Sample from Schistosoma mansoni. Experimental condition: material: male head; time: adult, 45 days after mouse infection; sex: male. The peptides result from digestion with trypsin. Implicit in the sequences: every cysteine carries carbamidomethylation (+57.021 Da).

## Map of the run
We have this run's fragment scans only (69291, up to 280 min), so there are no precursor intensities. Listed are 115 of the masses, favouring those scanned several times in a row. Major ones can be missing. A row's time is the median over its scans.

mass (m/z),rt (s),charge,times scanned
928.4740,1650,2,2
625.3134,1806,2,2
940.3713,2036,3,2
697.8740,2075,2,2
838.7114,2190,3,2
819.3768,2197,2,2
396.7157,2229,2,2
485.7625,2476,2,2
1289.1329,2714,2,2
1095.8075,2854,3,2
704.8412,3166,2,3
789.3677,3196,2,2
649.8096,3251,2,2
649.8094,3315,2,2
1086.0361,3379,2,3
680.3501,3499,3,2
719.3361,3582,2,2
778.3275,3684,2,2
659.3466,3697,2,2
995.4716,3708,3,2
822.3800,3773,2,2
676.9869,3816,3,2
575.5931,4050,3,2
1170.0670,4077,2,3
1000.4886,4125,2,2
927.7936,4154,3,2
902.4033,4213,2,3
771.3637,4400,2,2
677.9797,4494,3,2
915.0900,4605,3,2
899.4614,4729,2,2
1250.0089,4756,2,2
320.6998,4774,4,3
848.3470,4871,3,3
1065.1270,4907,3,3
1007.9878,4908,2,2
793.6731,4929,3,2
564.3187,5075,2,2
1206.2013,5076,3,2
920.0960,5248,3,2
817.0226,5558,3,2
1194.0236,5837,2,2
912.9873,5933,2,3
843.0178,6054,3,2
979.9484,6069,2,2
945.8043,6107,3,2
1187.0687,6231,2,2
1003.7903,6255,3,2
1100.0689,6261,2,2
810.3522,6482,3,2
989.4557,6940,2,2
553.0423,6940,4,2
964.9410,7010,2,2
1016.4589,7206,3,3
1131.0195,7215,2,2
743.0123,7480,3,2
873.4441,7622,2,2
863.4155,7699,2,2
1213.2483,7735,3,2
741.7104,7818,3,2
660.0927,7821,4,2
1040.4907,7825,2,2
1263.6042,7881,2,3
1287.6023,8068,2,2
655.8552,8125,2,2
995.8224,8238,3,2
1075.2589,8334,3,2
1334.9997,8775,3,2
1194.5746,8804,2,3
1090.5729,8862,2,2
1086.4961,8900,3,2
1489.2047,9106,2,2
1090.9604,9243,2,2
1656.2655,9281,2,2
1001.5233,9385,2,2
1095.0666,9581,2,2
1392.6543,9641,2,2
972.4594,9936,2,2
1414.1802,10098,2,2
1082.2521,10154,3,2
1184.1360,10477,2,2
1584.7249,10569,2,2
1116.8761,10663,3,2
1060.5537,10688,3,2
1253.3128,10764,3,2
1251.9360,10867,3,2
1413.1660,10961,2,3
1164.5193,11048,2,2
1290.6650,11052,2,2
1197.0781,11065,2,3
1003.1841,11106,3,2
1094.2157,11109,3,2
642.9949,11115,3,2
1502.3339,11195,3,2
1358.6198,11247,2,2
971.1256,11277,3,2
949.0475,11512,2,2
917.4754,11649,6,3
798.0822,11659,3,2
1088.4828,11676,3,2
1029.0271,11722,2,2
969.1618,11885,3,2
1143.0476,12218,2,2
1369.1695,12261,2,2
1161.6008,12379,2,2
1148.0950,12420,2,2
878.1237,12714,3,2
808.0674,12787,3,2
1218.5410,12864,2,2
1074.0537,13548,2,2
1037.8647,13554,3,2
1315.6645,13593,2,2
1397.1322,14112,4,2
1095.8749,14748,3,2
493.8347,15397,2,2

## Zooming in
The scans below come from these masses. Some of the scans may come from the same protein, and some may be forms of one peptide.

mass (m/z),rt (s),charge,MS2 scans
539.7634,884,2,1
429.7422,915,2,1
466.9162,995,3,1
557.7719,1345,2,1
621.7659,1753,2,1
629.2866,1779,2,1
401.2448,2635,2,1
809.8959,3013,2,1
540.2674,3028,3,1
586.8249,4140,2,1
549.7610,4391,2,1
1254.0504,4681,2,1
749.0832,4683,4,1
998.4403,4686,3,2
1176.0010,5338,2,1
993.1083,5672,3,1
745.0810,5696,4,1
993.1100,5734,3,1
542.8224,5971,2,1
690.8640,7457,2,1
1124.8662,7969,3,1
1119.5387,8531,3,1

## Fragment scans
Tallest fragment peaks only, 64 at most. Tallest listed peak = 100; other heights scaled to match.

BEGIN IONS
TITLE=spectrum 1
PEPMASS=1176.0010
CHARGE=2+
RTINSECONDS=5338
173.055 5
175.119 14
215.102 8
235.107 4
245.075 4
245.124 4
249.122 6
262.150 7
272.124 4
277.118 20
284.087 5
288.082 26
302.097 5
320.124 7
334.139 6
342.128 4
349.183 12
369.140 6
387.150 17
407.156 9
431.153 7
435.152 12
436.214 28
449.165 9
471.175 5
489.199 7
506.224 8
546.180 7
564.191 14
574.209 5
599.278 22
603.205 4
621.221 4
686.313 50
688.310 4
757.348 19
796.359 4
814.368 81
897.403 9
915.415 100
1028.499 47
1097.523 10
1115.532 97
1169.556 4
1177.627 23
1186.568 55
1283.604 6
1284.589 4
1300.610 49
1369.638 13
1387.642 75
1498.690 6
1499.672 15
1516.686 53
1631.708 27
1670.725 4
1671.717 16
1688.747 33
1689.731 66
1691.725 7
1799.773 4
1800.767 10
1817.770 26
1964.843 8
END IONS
Marked peaks: {"DG internal": 173.055, "y(1)": 175.119, "b(2)": 215.102, "DE internal": 245.075, "y(2)-17": 245.124, "FE-28 internal": 249.122, "y(2)": 262.150, "b(3)": 272.124, "FE internal": 277.118, "EGD-18 internal": 284.087, "DGD internal": 288.082, "EGD internal": 302.097, "GDF internal": 320.124, "FEG internal": 334.139, "y(3)": 349.183, "b(4)-18": 369.140, "b(4)": 387.150, "DGDF internal": 435.152, "y(4)": 436.214, "GDFE internal": 449.165, "y(5)": 599.278, "y(6)": 686.313, "y(7)": 757.348, "y(8)-18": 796.359, "y(8)": 814.368, "y(9)-18": 897.403, "y(9)": 915.415, "y(10)": 1028.499, "y(11)-18": 1097.523, "y(11)": 1115.532, "y(12)": 1186.568, "y(13)": 1300.610, "y(14)-18": 1369.638, "y(14)": 1387.642, "y(15)-17": 1499.672, "y(15)": 1516.686, "y(16)": 1631.708, "y(17)-18": 1670.725, "y(17)-17": 1671.717, "y(17)": 1688.747, "y(18)-18": 1799.773, "y(18)": 1817.770, "y(19)": 1964.843}
Top hit: VDGDFEGDESNASLTGASYSSSR
ID confidence: 99%
Source protein: LTD domain-containing protein (A0A5K4FFR4)

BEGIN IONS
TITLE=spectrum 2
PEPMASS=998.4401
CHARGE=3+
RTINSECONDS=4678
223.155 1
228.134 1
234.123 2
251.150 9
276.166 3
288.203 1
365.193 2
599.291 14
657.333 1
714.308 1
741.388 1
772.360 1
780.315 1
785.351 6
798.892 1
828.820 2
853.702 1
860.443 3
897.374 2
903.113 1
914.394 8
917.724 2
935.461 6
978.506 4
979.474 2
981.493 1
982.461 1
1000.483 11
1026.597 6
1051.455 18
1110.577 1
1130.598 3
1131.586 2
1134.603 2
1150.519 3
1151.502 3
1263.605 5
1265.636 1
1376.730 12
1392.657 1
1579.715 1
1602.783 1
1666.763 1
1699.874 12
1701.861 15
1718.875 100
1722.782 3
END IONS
Marked peaks: {"a(2)": 223.155, "b(2)": 251.150, "y(2)": 276.166, "b(3)": 365.193, "y(5)": 599.291, "y(6)": 714.308, "y(7)": 785.351, "b(8)": 897.374, "y(8)": 914.394, "y(9)": 1051.455, "y(10)": 1150.519, "y(11)": 1263.605, "y(12)": 1392.657, "y(15)": 1722.782}
Top hit: IHNSSNDEM(+15.99)NLGSWELVHEADGHETR
ID confidence: 99%
Source protein: LTD domain-containing protein (A0A5K4FFR4)

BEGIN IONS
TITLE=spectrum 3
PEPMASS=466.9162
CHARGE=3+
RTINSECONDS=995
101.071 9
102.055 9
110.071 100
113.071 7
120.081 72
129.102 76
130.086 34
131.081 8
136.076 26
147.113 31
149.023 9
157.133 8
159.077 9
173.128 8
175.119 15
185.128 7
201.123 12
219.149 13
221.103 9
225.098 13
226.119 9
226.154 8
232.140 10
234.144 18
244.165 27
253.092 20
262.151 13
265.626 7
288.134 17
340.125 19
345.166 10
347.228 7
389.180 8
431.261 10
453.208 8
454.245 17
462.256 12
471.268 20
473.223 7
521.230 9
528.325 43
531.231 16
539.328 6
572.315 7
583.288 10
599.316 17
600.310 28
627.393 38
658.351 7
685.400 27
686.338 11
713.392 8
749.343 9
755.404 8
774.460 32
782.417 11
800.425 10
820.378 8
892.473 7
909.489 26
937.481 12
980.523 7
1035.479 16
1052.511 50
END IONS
Marked peaks: {"immonium E": 102.055, "immonium H": 110.071, "y(1)-18": 129.102, "y(1)-17": 130.086, "y(1)": 147.113, "y(2)": 234.144, "SHD internal": 340.125, "y(3)": 347.228, "LSHD internal": 453.208, "y(4)": 462.256, "b(4)": 471.268, "a(5)": 572.315, "b(5)-17": 583.288, "y(5)": 599.316, "b(5)": 600.310, "a(6)": 685.400, "b(6)": 713.392, "b(7)-18": 782.417, "b(7)": 800.425, "a(8)": 909.489, "b(8)": 937.481, "b(9)-17": 1035.479, "b(9)": 1052.511}
Top hit: KRADELSHDLSK
ID confidence: 99%
Source protein: LTD domain-containing protein (A0A5K4FFR4)

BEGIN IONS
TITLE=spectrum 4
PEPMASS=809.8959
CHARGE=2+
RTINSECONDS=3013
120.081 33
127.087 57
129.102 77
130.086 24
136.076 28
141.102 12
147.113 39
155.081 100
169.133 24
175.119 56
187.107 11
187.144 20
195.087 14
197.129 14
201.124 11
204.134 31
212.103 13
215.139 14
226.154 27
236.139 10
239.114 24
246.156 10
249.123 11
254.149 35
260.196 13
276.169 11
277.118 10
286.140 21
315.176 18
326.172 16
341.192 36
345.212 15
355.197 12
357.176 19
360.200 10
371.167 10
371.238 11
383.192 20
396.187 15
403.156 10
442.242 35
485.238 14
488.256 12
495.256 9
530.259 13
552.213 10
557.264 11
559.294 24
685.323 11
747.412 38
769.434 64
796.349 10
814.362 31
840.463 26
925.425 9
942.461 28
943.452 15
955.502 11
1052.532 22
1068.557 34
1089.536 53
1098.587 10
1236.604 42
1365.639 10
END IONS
Marked peaks: {"immonium F": 120.081, "a(2)": 127.087, "y(1)-18": 129.102, "y(1)-17": 130.086, "y(1)": 147.113, "b(2)": 155.081, "PV-28 internal": 169.133, "y(2)-17": 187.107, "HG internal": 195.087, "PV internal": 197.129, "y(2)": 204.134, "a(3)": 226.154, "b(3)-18": 236.139, "TH internal": 239.114, "EF-28 internal": 249.123, "b(3)": 254.149, "FK internal": 276.169, "EF internal": 277.118, "PVE internal": 326.172, "y(3)": 341.192, "a(4)": 355.197, "b(4)": 383.192, "y(4)": 442.242, "b(5)": 530.259, "y(5)": 557.264, "y(6)": 685.323, "y(7)-18": 796.349, "y(7)": 814.362, "y(8)-17": 925.425, "y(8)": 942.461, "y(9)": 1089.536, "y(10)": 1236.604, "y(11)": 1365.639}
Top hit: GPVEFFKEQDTHGK
ID confidence: 99%
Source protein: LTD domain-containing protein (A0A5K4FFR4)

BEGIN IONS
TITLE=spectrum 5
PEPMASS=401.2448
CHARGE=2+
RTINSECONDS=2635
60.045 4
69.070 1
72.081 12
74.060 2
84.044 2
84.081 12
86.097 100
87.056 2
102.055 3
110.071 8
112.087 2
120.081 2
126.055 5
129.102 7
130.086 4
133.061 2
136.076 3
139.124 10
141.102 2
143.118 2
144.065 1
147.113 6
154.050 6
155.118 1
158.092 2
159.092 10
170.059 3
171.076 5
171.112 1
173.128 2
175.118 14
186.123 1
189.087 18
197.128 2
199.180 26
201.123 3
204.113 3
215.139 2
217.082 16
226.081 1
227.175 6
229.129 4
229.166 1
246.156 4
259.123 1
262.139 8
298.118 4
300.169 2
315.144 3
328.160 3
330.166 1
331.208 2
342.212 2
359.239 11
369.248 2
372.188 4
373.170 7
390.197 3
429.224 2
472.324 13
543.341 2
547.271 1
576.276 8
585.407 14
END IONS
Marked peaks: {"a(1)": 60.045, "immonium E-18": 84.044, "immonium L/I": 86.097, "immonium E": 102.055, "immonium R-17": 112.087, "y(1)-17": 158.092, "y(1)": 175.118, "a(2)": 189.087, "LL-28 internal": 199.180, "b(2)": 217.082, "LL internal": 227.175, "y(2)-17": 229.129, "y(2)": 246.156, "b(3)": 330.166, "y(3)-17": 342.212, "y(3)": 359.239, "y(4)": 472.324, "y(5)": 585.407}
Top hit: SELLIAR
ID confidence: 98%
Source protein: LTD domain-containing protein (A0A5K4FFR4)

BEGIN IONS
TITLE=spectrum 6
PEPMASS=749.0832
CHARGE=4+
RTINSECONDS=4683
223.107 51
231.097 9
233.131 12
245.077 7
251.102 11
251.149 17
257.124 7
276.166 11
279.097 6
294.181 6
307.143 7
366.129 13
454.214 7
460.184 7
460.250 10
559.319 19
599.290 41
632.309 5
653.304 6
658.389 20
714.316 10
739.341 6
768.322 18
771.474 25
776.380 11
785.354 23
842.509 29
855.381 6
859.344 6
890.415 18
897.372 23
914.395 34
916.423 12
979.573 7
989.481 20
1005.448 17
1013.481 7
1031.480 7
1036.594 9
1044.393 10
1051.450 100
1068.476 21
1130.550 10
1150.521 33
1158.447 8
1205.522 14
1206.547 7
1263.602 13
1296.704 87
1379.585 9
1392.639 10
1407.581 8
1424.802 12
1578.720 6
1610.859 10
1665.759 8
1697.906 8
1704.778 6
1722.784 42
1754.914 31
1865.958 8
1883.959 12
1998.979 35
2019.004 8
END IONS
The same neutral mass as scan 2, at another charge and at about the same time. Shared peaks include scan 2's y(6), y(7), y(8), y(9), y(10), y(11), y(12) and y(15).
Marked peaks: {"b(2)": 251.149, "y(2)": 276.166, "GSWE internal": 460.184, "y(5)": 599.290, "y(11)^2": 632.309, "b(6)": 653.304, "y(6)": 714.316, "b(7)": 768.322, "y(7)": 785.354, "b(8)": 897.372, "y(8)": 914.395, "b(9)": 1044.393, "y(9)": 1051.450, "y(10)": 1150.521, "b(10)": 1158.447, "y(11)": 1263.602, "y(12)": 1392.639, "y(13)": 1578.720, "y(14)": 1665.759, "y(15)-18": 1704.778, "y(15)": 1722.784}
Top hit: IHNSSNDEM(+15.99)NLGSWELVHEADGHETR
ID confidence: 99%
Source protein: LTD domain-containing protein (A0A5K4FFR4)

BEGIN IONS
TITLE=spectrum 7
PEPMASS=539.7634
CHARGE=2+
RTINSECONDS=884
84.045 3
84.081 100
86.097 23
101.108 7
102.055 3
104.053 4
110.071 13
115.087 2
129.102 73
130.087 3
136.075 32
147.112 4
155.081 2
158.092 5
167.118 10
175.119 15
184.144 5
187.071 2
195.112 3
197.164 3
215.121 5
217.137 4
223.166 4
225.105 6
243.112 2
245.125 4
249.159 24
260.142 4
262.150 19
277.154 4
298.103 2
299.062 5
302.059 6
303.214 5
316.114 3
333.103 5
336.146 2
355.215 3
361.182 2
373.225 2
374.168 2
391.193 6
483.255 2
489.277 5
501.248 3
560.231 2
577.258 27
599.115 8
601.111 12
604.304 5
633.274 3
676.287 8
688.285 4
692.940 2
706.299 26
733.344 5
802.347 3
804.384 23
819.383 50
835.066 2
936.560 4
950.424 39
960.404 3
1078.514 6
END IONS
Marked peaks: {"immonium E-18": 84.045, "immonium K-17": 84.081, "immonium L/I": 86.097, "a(1)": 101.108, "immonium E": 102.055, "immonium M": 104.053, "y(1)-17": 158.092, "y(1)": 175.119, "b(2)-17": 243.112, "y(2)-17": 245.125, "b(2)": 260.142, "y(2)": 262.150, "EGE-18 internal": 298.103, "EGE internal": 316.114, "b(3)-18": 355.215, "b(3)": 373.225, "y(3)-17": 374.168, "y(3)": 391.193, "y(5)-17": 560.231, "y(5)": 577.258, "y(6)-18": 688.285, "y(6)": 706.299, "y(7)": 819.383, "y(8)": 950.424, "precursor": 1078.514}
Top hit: KMLEGEESR
ID confidence: 99%
Source protein: LTD domain-containing protein (A0A5K4FFR4)

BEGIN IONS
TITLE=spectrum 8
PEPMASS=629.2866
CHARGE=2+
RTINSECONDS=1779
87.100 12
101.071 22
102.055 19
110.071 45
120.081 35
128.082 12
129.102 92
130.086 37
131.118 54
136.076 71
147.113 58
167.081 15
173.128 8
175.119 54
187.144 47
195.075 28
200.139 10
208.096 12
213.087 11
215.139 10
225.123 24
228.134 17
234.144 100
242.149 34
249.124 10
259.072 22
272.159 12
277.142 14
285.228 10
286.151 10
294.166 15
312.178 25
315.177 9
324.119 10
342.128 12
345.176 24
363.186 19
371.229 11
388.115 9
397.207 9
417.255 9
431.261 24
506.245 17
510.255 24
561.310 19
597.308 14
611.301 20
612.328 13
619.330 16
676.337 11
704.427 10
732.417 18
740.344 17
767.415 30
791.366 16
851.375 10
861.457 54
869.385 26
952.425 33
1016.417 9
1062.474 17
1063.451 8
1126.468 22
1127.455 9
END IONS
Marked peaks: {"immonium Q": 101.071, "immonium E": 102.055, "immonium F": 120.081, "y(1)-18": 129.102, "y(1)-17": 130.086, "y(1)": 147.113, "b(2)-17": 225.123, "y(2)": 234.144, "b(2)": 242.149, "y(3)-18": 345.176, "y(3)": 363.186, "y(4)": 510.255, "y(5)": 611.301, "y(6)": 740.344, "y(7)-18": 851.375, "y(7)": 869.385, "y(8)-64": 952.425, "y(8)": 1016.417, "y(9)-18": 1126.468, "y(9)-17": 1127.455}
Top hit: IQM(+15.99)EETFESK
ID confidence: 99%
Source protein: LTD domain-containing protein (A0A5K4FFR4)
Probable second peptide in the scan: HRPDLIEYSK, charge 2, m/z 629.33; its peaks: b(2) 294.166, y(3) 397.207, b(4) 506.245, b(5) 619.330, b(6) 732.417, b(7) 861.457

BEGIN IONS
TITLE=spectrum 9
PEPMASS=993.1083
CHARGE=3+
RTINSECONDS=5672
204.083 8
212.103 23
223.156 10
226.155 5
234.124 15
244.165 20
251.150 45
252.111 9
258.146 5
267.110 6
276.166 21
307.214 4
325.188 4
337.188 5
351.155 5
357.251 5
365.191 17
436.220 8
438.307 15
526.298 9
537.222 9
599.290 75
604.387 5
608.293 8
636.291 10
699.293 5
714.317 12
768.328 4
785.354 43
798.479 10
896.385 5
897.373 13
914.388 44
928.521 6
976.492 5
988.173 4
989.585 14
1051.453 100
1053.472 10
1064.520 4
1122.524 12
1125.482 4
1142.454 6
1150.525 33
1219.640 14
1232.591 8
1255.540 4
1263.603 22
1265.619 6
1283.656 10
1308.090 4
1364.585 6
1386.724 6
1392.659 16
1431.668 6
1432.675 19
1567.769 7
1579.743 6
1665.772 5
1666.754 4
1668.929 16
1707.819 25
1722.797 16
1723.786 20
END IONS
Against scan 2, this peptide measures about 16.00 Da lighter. The peaks in common include scan 2's y(6), y(7), y(8), y(9), y(10), y(11), y(12) and y(15).
Marked peaks: {"a(2)": 223.156, "b(2)": 251.150, "HN internal": 252.111, "LGS internal": 258.146, "HE internal": 267.110, "y(2)": 276.166, "b(3)": 365.191, "y(5)": 599.290, "y(6)": 714.317, "b(7)": 768.328, "y(7)": 785.354, "y(8)-18": 896.385, "b(8)": 897.373, "y(8)": 914.388, "y(9)": 1051.453, "b(10)": 1142.454, "y(10)": 1150.525, "b(11)": 1255.540, "y(11)": 1263.603, "y(12)": 1392.659, "y(14)": 1665.772, "y(15)": 1722.797}
Top hit: IHNSSNDEMNLGSWELVHEADGHETR
ID confidence: 99%
Source protein: LTD domain-containing protein (A0A5K4FFR4)

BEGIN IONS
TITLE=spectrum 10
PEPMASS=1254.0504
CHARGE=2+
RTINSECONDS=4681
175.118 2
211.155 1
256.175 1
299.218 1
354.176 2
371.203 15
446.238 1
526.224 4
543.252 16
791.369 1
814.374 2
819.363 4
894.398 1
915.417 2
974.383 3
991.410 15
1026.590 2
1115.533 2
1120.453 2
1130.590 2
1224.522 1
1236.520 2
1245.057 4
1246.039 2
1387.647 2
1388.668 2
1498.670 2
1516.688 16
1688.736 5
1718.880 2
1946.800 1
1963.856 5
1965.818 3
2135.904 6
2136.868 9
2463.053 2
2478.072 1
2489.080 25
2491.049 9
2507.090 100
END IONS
Relative to scan 1, this peptide measures about 156.10 Da heavier. The peaks in common include scan 1's y(1), y(8), y(9), y(11), y(14), y(15) and y(17). Shifted by that mass: scan 1's b(2) to 371.203 (b(3) here), b(4) to 543.252 (b(5) here).
Marked peaks: {"y(1)": 175.118, "b(2)": 256.175, "b(3)-17": 354.176, "b(3)": 371.203, "b(5)-17": 526.224, "b(5)": 543.252, "a(7)": 791.369, "y(8)": 814.374, "b(7)": 819.363, "y(9)": 915.417, "b(9)-17": 974.383, "b(9)": 991.410, "y(11)": 1115.533, "b(10)": 1120.453, "y(14)": 1387.647, "y(15)-18": 1498.670, "y(15)": 1516.688, "y(17)": 1688.736, "precursor": 2507.090}
Top hit: RVDGDFEGDESNASLTGASYSSSR
ID confidence: 90%
Source protein: LTD domain-containing protein (A0A5K4FFR4)

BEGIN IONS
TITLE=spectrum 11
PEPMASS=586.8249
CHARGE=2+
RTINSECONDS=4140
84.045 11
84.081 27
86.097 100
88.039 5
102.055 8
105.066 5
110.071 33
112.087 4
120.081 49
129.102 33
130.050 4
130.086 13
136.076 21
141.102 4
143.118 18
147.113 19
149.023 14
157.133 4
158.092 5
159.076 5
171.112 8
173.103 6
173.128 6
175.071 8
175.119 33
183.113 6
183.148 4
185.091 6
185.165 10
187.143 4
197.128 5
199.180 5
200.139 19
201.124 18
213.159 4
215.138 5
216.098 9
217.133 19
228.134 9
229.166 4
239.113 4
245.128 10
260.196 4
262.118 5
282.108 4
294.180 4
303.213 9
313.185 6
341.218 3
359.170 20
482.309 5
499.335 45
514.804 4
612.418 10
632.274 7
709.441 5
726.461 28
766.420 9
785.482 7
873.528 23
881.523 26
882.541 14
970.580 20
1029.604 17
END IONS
Marked peaks: {"immonium K-17": 84.081, "immonium L/I": 86.097, "a(1)": 88.039, "immonium R-17": 112.087, "immonium F": 120.081, "y(1)-17": 158.092, "a(2)": 175.071, "y(1)": 175.119, "SP internal": 185.091, "PV internal": 197.128, "NI-28 internal": 200.139, "PF-28 internal": 217.133, "NI internal": 228.134, "PF internal": 245.128, "FN internal": 262.118, "b(3)-18": 282.108, "y(2)": 303.213, "PFN internal": 359.170, "y(4)-17": 482.309, "y(4)": 499.335, "y(5)": 612.418, "y(6)-17": 709.441, "y(6)": 726.461, "y(7)": 873.528, "y(8)": 970.580}
Top hit: DSPFNIPVKR
ID confidence: 99%
Source protein: LTD domain-containing protein (A0A5K4FFR4)

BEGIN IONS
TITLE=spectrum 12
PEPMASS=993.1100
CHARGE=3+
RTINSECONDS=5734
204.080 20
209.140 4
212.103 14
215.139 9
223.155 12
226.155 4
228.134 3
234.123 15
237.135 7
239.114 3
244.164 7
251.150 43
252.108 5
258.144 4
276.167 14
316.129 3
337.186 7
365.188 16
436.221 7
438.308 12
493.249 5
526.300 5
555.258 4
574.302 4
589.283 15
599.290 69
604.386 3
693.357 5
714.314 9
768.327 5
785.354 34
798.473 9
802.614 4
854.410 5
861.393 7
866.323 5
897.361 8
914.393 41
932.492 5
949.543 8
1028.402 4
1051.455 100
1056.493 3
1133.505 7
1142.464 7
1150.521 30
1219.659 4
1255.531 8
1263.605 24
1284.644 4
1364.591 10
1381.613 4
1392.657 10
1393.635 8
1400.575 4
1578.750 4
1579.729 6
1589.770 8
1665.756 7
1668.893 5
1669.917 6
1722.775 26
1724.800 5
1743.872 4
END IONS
The same precursor as scan 9. Recurring here: that scan's y(7), y(8), y(9), y(10), y(11), y(12), y(14) and y(15).
Marked peaks: {"VH-28 internal": 209.140, "a(2)": 223.155, "NL internal": 228.134, "VH internal": 237.135, "b(2)": 251.150, "HN internal": 252.108, "LGS internal": 258.144, "y(2)": 276.167, "WE internal": 316.129, "b(3)": 365.188, "y(5)": 599.290, "y(6)": 714.314, "b(7)": 768.327, "y(7)": 785.354, "b(8)": 897.361, "y(8)": 914.393, "b(9)": 1028.402, "y(9)": 1051.455, "y(10)-17": 1133.505, "b(10)": 1142.464, "y(10)": 1150.521, "b(11)": 1255.531, "y(11)": 1263.605, "y(12)": 1392.657, "y(13)": 1578.750, "y(14)": 1665.756, "y(15)": 1722.775}
Top hit: IHNSSNDEMNLGSWELVHEADGHETR
ID confidence: 99%
Source protein: LTD domain-containing protein (A0A5K4FFR4)

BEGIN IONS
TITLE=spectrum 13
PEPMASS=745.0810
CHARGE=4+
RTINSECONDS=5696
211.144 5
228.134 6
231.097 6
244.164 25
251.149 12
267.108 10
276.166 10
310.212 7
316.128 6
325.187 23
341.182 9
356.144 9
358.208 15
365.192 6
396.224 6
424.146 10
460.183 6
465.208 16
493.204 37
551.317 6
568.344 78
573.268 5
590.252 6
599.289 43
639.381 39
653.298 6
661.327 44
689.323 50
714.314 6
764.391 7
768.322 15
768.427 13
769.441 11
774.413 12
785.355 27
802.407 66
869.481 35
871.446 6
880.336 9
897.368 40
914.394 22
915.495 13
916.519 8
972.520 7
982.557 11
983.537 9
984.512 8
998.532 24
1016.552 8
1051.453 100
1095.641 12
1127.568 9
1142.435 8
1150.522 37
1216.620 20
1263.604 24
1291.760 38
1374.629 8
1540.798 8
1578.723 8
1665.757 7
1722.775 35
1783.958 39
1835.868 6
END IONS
The same neutral mass as scan 9, at another charge and at about the same time. Shared peaks include that scan's y(6), y(7), y(8), y(9), y(10), y(11), y(14) and y(15).
Marked peaks: {"b(2)": 251.149, "y(2)": 276.166, "b(3)": 365.192, "GSWE internal": 460.183, "y(5)": 599.289, "b(6)": 653.298, "y(6)": 714.314, "b(7)": 768.322, "y(7)": 785.355, "b(8)-17": 880.336, "b(8)": 897.368, "y(8)": 914.394, "y(9)": 1051.453, "y(10)": 1150.522, "y(11)": 1263.604, "y(12)-18": 1374.629, "y(13)": 1578.723, "y(14)": 1665.757, "y(15)": 1722.775, "y(16)": 1835.868}
Top hit: IHNSSNDEMNLGSWELVHEADGHETR
ID confidence: 99%
Source protein: LTD domain-containing protein (A0A5K4FFR4)

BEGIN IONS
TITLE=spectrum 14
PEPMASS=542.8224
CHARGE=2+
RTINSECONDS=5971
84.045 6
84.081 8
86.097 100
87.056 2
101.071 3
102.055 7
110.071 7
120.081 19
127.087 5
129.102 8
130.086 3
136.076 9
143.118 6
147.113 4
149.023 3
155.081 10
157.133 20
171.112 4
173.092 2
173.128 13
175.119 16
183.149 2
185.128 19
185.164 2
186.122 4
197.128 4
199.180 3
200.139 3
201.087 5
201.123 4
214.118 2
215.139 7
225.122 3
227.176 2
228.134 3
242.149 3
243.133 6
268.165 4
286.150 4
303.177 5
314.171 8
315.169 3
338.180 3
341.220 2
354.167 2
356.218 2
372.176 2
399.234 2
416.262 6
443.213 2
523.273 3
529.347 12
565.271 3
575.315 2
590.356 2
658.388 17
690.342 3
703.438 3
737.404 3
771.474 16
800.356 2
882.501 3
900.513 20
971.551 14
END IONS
Marked peaks: {"immonium E-18": 84.045, "immonium L/I": 86.097, "immonium Q": 101.071, "immonium E": 102.055, "a(2)": 157.133, "AE-28 internal": 173.092, "y(1)": 175.119, "b(2)": 185.128, "LL-28 internal": 199.180, "AE internal": 201.087, "EL-28 internal": 215.139, "EL-18 internal": 225.122, "LL internal": 227.176, "LQ internal": 242.149, "EL internal": 243.133, "y(2)-17": 286.150, "y(2)": 303.177, "b(3)": 314.171, "ELE-18 internal": 354.167, "LEL internal": 356.218, "ELE internal": 372.176, "y(3)-17": 399.234, "y(3)": 416.262, "AELE internal": 443.213, "y(4)": 529.347, "y(5)": 658.388, "y(6)": 771.474, "y(7)-18": 882.501, "y(7)": 900.513, "y(8)": 971.551}
Top hit: IAELELLQR
ID confidence: 99%
Source protein: LTD domain-containing protein (A0A5K4FFR4)

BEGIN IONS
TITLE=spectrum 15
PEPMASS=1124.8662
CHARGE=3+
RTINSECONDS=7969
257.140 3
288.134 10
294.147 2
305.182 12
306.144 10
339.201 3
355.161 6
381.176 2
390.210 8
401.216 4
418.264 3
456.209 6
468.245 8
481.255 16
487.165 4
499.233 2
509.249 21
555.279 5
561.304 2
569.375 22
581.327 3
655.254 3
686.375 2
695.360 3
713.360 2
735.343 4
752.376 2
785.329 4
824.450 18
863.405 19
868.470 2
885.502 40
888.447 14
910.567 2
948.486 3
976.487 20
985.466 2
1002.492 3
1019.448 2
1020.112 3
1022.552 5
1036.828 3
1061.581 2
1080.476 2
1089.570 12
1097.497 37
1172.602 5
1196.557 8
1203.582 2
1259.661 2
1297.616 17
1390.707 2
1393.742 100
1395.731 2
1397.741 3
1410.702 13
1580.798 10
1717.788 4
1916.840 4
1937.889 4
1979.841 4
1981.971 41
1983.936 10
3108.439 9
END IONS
Marked peaks: {"b(3)-18": 288.134, "y(2)": 294.147, "b(3)": 306.144, "b(4)-18": 401.216, "y(8)-64": 824.450, "y(8)": 888.447, "y(9)-17": 985.466, "y(9)": 1002.492, "b(12)": 1259.661}
Top hit: AFSLKPGAICTIWSQDAEGNSHNPPADLTM(+15.99)K
ID confidence: 60%
Source protein: LTD domain-containing protein (A0A5K4FFR4), if the peptide is right

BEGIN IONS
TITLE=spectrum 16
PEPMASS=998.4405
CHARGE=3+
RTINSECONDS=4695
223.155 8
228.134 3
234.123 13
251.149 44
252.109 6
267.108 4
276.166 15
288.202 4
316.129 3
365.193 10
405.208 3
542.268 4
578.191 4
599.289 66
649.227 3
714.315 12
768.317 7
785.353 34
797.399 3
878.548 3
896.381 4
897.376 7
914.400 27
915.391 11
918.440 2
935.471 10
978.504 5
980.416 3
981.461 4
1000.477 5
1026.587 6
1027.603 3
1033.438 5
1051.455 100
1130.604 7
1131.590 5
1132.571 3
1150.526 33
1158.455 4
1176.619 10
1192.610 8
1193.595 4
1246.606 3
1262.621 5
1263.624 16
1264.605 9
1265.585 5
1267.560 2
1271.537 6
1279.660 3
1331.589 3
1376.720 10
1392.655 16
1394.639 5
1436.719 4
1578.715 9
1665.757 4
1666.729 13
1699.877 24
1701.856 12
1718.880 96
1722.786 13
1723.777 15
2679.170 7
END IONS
The same precursor as scan 2 and at about the same time. Shared peaks include that scan's y(6), y(7), y(8), y(9), y(10), y(11), y(12) and y(15).
Marked peaks: {"a(2)": 223.155, "NL internal": 228.134, "b(2)": 251.149, "HN internal": 252.109, "HE internal": 267.108, "y(2)": 276.166, "WE internal": 316.129, "b(3)": 365.193, "y(3)": 405.208, "y(4)": 542.268, "y(5)": 599.289, "y(6)": 714.315, "b(7)": 768.317, "y(7)": 785.353, "y(8)-18": 896.381, "b(8)": 897.376, "y(8)": 914.400, "y(16)^2": 918.440, "y(9)-18": 1033.438, "y(9)": 1051.455, "y(10)": 1150.526, "b(10)": 1158.455, "y(11)": 1263.624, "b(11)": 1271.537, "y(12)": 1392.655, "y(13)": 1578.715, "y(14)": 1665.757, "y(15)": 1722.786, "y(15) iso1": 1723.777, "y(24)-64": 2679.170}
Top hit: IHNSSNDEM(+15.99)NLGSWELVHEADGHETR
ID confidence: 99%
Source protein: LTD domain-containing protein (A0A5K4FFR4)

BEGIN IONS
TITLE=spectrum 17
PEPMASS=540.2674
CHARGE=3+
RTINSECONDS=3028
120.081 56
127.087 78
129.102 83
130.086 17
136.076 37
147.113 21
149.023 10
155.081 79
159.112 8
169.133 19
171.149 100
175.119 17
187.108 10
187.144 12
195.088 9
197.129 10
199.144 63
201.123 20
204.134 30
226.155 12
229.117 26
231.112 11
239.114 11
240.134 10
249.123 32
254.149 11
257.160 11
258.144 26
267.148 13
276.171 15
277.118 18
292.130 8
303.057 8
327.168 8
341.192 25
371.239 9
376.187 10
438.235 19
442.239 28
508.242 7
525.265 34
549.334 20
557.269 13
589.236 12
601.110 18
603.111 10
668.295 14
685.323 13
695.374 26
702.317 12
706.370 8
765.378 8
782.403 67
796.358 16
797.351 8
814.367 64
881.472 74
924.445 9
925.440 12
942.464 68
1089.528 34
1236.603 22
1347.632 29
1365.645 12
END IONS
The same neutral mass as scan 4, at another charge and at about the same time. Recurring here: scan 4's y(4), y(5), y(6), y(7), y(8), y(9), y(10) and y(11).
Marked peaks: {"immonium F": 120.081, "a(2)": 127.087, "y(1)-18": 129.102, "y(1)-17": 130.086, "y(1)": 147.113, "b(2)": 155.081, "PV-28 internal": 169.133, "y(2)-17": 187.108, "HG internal": 195.088, "PV internal": 197.129, "VE-28 internal": 201.123, "y(2)": 204.134, "a(3)": 226.155, "VE internal": 229.117, "TH internal": 239.114, "KE-18 internal": 240.134, "EF-28 internal": 249.123, "b(3)": 254.149, "KE internal": 258.144, "FK internal": 276.171, "EF internal": 277.118, "y(3)": 341.192, "VEF internal": 376.187, "y(4)": 442.239, "y(5)": 557.269, "y(6)-17": 668.295, "y(6)": 685.323, "y(7)-18": 796.358, "y(7)-17": 797.351, "y(7)": 814.367, "y(8)-18": 924.445, "y(8)-17": 925.440, "y(8)": 942.464, "y(9)": 1089.528, "y(10)": 1236.603, "y(11)-18": 1347.632, "y(11)": 1365.645}
Top hit: GPVEFFKEQDTHGK
ID confidence: 99%
Source protein: LTD domain-containing protein (A0A5K4FFR4)

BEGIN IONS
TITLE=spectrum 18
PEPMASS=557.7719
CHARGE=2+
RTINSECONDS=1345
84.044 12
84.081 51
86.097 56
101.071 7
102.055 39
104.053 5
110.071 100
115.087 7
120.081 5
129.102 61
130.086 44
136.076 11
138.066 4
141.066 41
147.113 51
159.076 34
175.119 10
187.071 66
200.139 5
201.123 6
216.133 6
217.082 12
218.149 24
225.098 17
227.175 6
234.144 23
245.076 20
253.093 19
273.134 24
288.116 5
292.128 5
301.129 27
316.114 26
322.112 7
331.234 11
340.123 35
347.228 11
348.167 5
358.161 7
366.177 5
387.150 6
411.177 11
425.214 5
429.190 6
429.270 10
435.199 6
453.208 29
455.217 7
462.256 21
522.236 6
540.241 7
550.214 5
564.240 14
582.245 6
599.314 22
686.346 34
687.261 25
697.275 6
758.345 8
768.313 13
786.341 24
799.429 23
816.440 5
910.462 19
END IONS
Compared with scan 3, this peptide measures about 284.20 Da lighter. The peaks in common include that scan's y(1), y(2), y(3), y(4) and y(5). Shifted by that mass: scan 3's b(4) to 187.071 (b(2) here), b(5) to 316.114 (b(3) here), b(9) to 768.313 (b(7) here).
Marked peaks: {"immonium E-18": 84.044, "immonium K-17": 84.081, "immonium L/I": 86.097, "immonium E": 102.055, "immonium H": 110.071, "y(1)-18": 129.102, "y(1)-17": 130.086, "y(1)": 147.113, "a(2)": 159.076, "b(2)": 187.071, "LS internal": 201.123, "y(2)-18": 216.133, "DE-28 internal": 217.082, "SH internal": 225.098, "y(2)": 234.144, "DE internal": 245.076, "HD internal": 253.093, "a(3)": 288.116, "b(3)": 316.114, "SHD-18 internal": 322.112, "SHD internal": 340.123, "y(3)": 347.228, "DEL internal": 358.161, "HDL internal": 366.177, "LSHD internal": 453.208, "y(4)": 462.256, "y(5)": 599.314, "y(6)": 686.346, "b(7)": 768.313, "y(7)": 799.429, "y(8)-18": 910.462}
Top hit: ADELSHDLSK
ID confidence: 99%
Source protein: LTD domain-containing protein (A0A5K4FFR4)

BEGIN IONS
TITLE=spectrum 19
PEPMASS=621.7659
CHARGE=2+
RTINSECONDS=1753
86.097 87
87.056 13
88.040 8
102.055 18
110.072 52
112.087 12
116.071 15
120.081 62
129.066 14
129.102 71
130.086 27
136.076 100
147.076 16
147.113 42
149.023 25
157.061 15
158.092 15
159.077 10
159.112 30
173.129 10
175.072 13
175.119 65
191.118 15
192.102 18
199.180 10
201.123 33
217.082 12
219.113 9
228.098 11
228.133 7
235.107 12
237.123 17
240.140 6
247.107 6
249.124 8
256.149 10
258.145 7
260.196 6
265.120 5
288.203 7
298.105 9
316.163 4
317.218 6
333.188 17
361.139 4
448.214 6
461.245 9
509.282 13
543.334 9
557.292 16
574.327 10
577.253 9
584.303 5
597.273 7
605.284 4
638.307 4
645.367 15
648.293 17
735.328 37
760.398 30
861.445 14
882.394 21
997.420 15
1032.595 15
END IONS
Marked peaks: {"immonium D": 88.040, "immonium E": 102.055, "immonium R-17": 112.087, "immonium F": 120.081, "a(2)": 147.076, "b(2)-18": 157.061, "y(1)-17": 158.092, "b(2)": 175.072, "y(1)": 175.119, "b(3)-18": 228.098, "y(3)-17": 316.163, "y(3)": 333.188, "b(4)": 361.139, "y(4)": 448.214, "y(5)": 577.253, "y(6)": 648.293, "y(7)": 735.328, "y(8)": 882.394, "y(9)": 997.420}
Top hit: SSAN(+0.98)FSAEDASR
ID confidence: 99%
Source protein: LTD domain-containing protein (A0A5K4FFR4)

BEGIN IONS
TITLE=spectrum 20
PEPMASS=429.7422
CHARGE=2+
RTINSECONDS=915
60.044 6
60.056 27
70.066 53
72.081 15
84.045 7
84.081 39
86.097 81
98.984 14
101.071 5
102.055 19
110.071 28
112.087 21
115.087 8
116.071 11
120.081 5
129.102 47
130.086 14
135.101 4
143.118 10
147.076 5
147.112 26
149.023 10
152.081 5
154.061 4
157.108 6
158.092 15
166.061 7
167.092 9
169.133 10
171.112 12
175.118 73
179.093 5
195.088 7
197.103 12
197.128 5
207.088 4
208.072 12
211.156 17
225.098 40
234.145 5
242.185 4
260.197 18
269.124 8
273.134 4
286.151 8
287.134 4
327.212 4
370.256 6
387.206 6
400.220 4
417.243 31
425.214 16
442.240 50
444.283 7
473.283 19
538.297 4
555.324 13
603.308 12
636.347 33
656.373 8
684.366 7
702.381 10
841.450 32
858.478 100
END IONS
Marked peaks: {"immonium V": 72.081, "immonium E-18": 84.045, "immonium L/I": 86.097, "immonium E": 102.055, "immonium R-17": 112.087, "y(1)-18": 157.108, "y(1)-17": 158.092, "y(1)": 175.118, "y(2)-18": 286.151, "y(2)-17": 287.134, "b(3)": 327.212, "y(3)-17": 400.220, "y(3)": 417.243, "b(4)-17": 425.214, "b(4)": 442.240, "b(5)-17": 538.297, "b(5)": 555.324, "y(5)": 603.308, "a(6)": 656.373, "b(6)": 684.366, "y(6)": 702.381, "precursor": 858.478}
Top hit: RVADLER
ID confidence: 99%
Source protein: LTD domain-containing protein (A0A5K4FFR4)

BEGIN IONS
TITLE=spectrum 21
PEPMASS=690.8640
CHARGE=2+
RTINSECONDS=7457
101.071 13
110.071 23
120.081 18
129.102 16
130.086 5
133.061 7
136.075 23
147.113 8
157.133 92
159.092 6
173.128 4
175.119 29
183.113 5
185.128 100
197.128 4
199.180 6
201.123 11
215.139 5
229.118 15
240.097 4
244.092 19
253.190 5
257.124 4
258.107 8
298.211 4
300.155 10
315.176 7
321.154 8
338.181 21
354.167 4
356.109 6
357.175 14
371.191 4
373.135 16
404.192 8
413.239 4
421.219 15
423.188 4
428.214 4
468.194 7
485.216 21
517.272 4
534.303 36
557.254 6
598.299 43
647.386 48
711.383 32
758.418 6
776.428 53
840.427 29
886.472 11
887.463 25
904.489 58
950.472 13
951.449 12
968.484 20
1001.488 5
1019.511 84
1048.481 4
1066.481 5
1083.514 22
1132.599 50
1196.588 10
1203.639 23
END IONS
Marked peaks: {"immonium Q": 101.071, "immonium Y": 136.075, "a(2)": 157.133, "y(1)": 175.119, "b(2)": 185.128, "LD-28 internal": 201.123, "LD internal": 229.118, "QE-18 internal": 240.097, "DQ internal": 244.092, "QE internal": 258.107, "b(3)": 298.211, "ALD internal": 300.155, "y(2)-17": 321.154, "y(2)": 338.181, "LDQ internal": 357.175, "QEI internal": 371.191, "DQE internal": 373.135, "b(4)": 413.239, "y(3)-64": 421.219, "ALDQ internal": 428.214, "y(3)-17": 468.194, "y(3)": 485.216, "y(4)-64": 534.303, "y(4)": 598.299, "y(5)-64": 647.386, "y(5)": 711.383, "y(6)-64": 776.428, "y(6)": 840.427, "y(7)-64": 904.489, "y(7)-18": 950.472, "y(7)-17": 951.449, "y(7)": 968.484, "y(8)-64": 1019.511, "y(8)-17": 1066.481, "y(8)": 1083.514, "y(9)-64": 1132.599, "y(9)": 1196.588, "y(10)-64": 1203.639}
Top hit: IALDQEILM(+15.99)YR
ID confidence: 99%
Source protein: LTD domain-containing protein (A0A5K4FFR4)

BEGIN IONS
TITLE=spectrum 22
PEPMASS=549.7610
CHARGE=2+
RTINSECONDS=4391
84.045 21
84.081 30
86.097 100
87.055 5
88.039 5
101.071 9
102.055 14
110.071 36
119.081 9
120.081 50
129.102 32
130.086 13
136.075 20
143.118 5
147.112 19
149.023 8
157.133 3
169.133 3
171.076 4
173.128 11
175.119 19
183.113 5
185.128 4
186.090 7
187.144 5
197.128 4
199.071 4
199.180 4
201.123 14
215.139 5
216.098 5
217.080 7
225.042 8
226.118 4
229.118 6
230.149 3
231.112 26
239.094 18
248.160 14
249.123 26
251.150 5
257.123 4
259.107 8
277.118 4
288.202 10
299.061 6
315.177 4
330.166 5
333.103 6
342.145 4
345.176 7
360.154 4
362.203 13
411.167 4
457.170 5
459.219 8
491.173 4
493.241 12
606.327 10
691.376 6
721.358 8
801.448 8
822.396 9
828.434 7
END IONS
Marked peaks: {"immonium E-18": 84.045, "immonium K-17": 84.081, "immonium L/I": 86.097, "immonium N": 87.055, "immonium D": 88.039, "a(1)": 102.055, "immonium F": 120.081, "y(1)-18": 129.102, "y(1)-17": 130.086, "y(1)": 147.112, "TD-18 internal": 199.071, "DL-28 internal": 201.123, "NT internal": 216.098, "TD internal": 217.080, "DL internal": 229.118, "y(2)-18": 230.149, "y(2)": 248.160, "a(2)": 249.123, "b(2)-18": 259.107, "b(2)": 277.118, "TDL internal": 330.166, "y(3)-17": 345.176, "b(3)-18": 360.154, "y(3)": 362.203, "y(4)": 493.241, "y(5)": 606.327, "y(6)": 721.358, "y(7)": 822.396}
Top hit: EFTDLMNTK
ID confidence: 99%
Source protein: LTD domain-containing protein (A0A5K4FFR4)

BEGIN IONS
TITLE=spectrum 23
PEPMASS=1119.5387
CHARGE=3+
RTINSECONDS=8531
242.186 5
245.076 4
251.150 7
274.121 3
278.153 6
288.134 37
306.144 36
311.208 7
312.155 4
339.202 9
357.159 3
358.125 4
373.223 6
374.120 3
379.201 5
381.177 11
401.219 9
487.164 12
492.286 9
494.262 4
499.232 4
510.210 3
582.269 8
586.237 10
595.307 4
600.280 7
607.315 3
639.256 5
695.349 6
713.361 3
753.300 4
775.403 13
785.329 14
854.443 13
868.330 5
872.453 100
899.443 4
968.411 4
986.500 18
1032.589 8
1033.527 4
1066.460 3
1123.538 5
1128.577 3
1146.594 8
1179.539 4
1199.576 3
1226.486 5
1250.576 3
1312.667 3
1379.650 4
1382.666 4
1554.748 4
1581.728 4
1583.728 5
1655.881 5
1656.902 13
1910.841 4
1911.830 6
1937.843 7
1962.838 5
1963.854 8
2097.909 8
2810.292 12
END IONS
Marked peaks: {"LK internal": 242.186, "IC internal": 274.121, "y(2)": 278.153, "b(3)-18": 288.134, "b(3)": 306.144, "PGAI internal": 339.202, "y(3)": 379.201, "PPAD internal": 381.177, "b(4)-18": 401.219, "y(4)": 492.286, "PPADL internal": 494.262, "PGAIC internal": 499.232, "PPADLT internal": 595.307, "PGAICT internal": 600.280, "y(5)": 607.315, "y(7)": 775.403, "y(8)-18": 854.443, "y(8)": 872.453, "y(9)": 986.500, "y(10)": 1123.538, "b(11)-18": 1128.577, "b(11)": 1146.594, "y(15)": 1581.728, "y(18)": 1911.830, "y(19)": 2097.909, "y(26)": 2810.292}
Top hit: AFSLKPGAICTIWSQDAEGNSHNPPADLTMK
ID confidence: 90%
Source protein: LTD domain-containing protein (A0A5K4FFR4)

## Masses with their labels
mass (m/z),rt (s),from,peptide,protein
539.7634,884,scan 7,KMLEGEESR,LTD domain-containing protein (A0A5K4FFR4)
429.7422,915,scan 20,RVADLER,LTD domain-containing protein (A0A5K4FFR4)
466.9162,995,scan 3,KRADELSHDLSK,LTD domain-containing protein (A0A5K4FFR4)
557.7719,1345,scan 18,ADELSHDLSK,LTD domain-containing protein (A0A5K4FFR4)
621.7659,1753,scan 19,SSAN(+0.98)FSAEDASR,LTD domain-containing protein (A0A5K4FFR4)
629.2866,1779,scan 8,IQM(+15.99)EETFESK,LTD domain-containing protein (A0A5K4FFR4)
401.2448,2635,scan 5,SELLIAR,LTD domain-containing protein (A0A5K4FFR4)
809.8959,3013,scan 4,GPVEFFKEQDTHGK,LTD domain-containing protein (A0A5K4FFR4)
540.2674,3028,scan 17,GPVEFFKEQDTHGK,LTD domain-containing protein (A0A5K4FFR4)
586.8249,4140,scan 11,DSPFNIPVKR,LTD domain-containing protein (A0A5K4FFR4)
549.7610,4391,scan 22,EFTDLMNTK,LTD domain-containing protein (A0A5K4FFR4)
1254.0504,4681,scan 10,RVDGDFEGDESNASLTGASYSSSR,LTD domain-containing protein (A0A5K4FFR4)
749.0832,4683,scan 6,IHNSSNDEM(+15.99)NLGSWELVHEADGHETR,LTD domain-containing protein (A0A5K4FFR4)
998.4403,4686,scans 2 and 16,IHNSSNDEM(+15.99)NLGSWELVHEADGHETR,LTD domain-containing protein (A0A5K4FFR4)
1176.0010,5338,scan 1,VDGDFEGDESNASLTGASYSSSR,LTD domain-containing protein (A0A5K4FFR4)
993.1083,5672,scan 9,IHNSSNDEMNLGSWELVHEADGHETR,LTD domain-containing protein (A0A5K4FFR4)
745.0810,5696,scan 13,IHNSSNDEMNLGSWELVHEADGHETR,LTD domain-containing protein (A0A5K4FFR4)
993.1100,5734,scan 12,IHNSSNDEMNLGSWELVHEADGHETR,LTD domain-containing protein (A0A5K4FFR4)
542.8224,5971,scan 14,IAELELLQR,LTD domain-containing protein (A0A5K4FFR4)
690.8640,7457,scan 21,IALDQEILM(+15.99)YR,LTD domain-containing protein (A0A5K4FFR4)
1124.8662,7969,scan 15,AFSLKPGAICTIWSQDAEGNSHNPPADLTM(+15.99)K (uncertain),"LTD domain-containing protein (A0A5K4FFR4), if the peptide is right"
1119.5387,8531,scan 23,AFSLKPGAICTIWSQDAEGNSHNPPADLTMK,LTD domain-containing protein (A0A5K4FFR4)

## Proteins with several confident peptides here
- Scans 1, 2, 3, 4, 5, 6, 7, 8, 9, 10, 11, 12, 13, 14, 16, 17, 18, 19, 20, 21, 22 and 23: 16 peptides of LTD domain-containing protein (A0A5K4FFR4). These scans cover residues 280-289, 295-306, 309-327, 329-344, 377-405, 414-423, 425-448, 461-474, 478-503 and 509-539 of its 593 residues. Scan 15 may belong here too.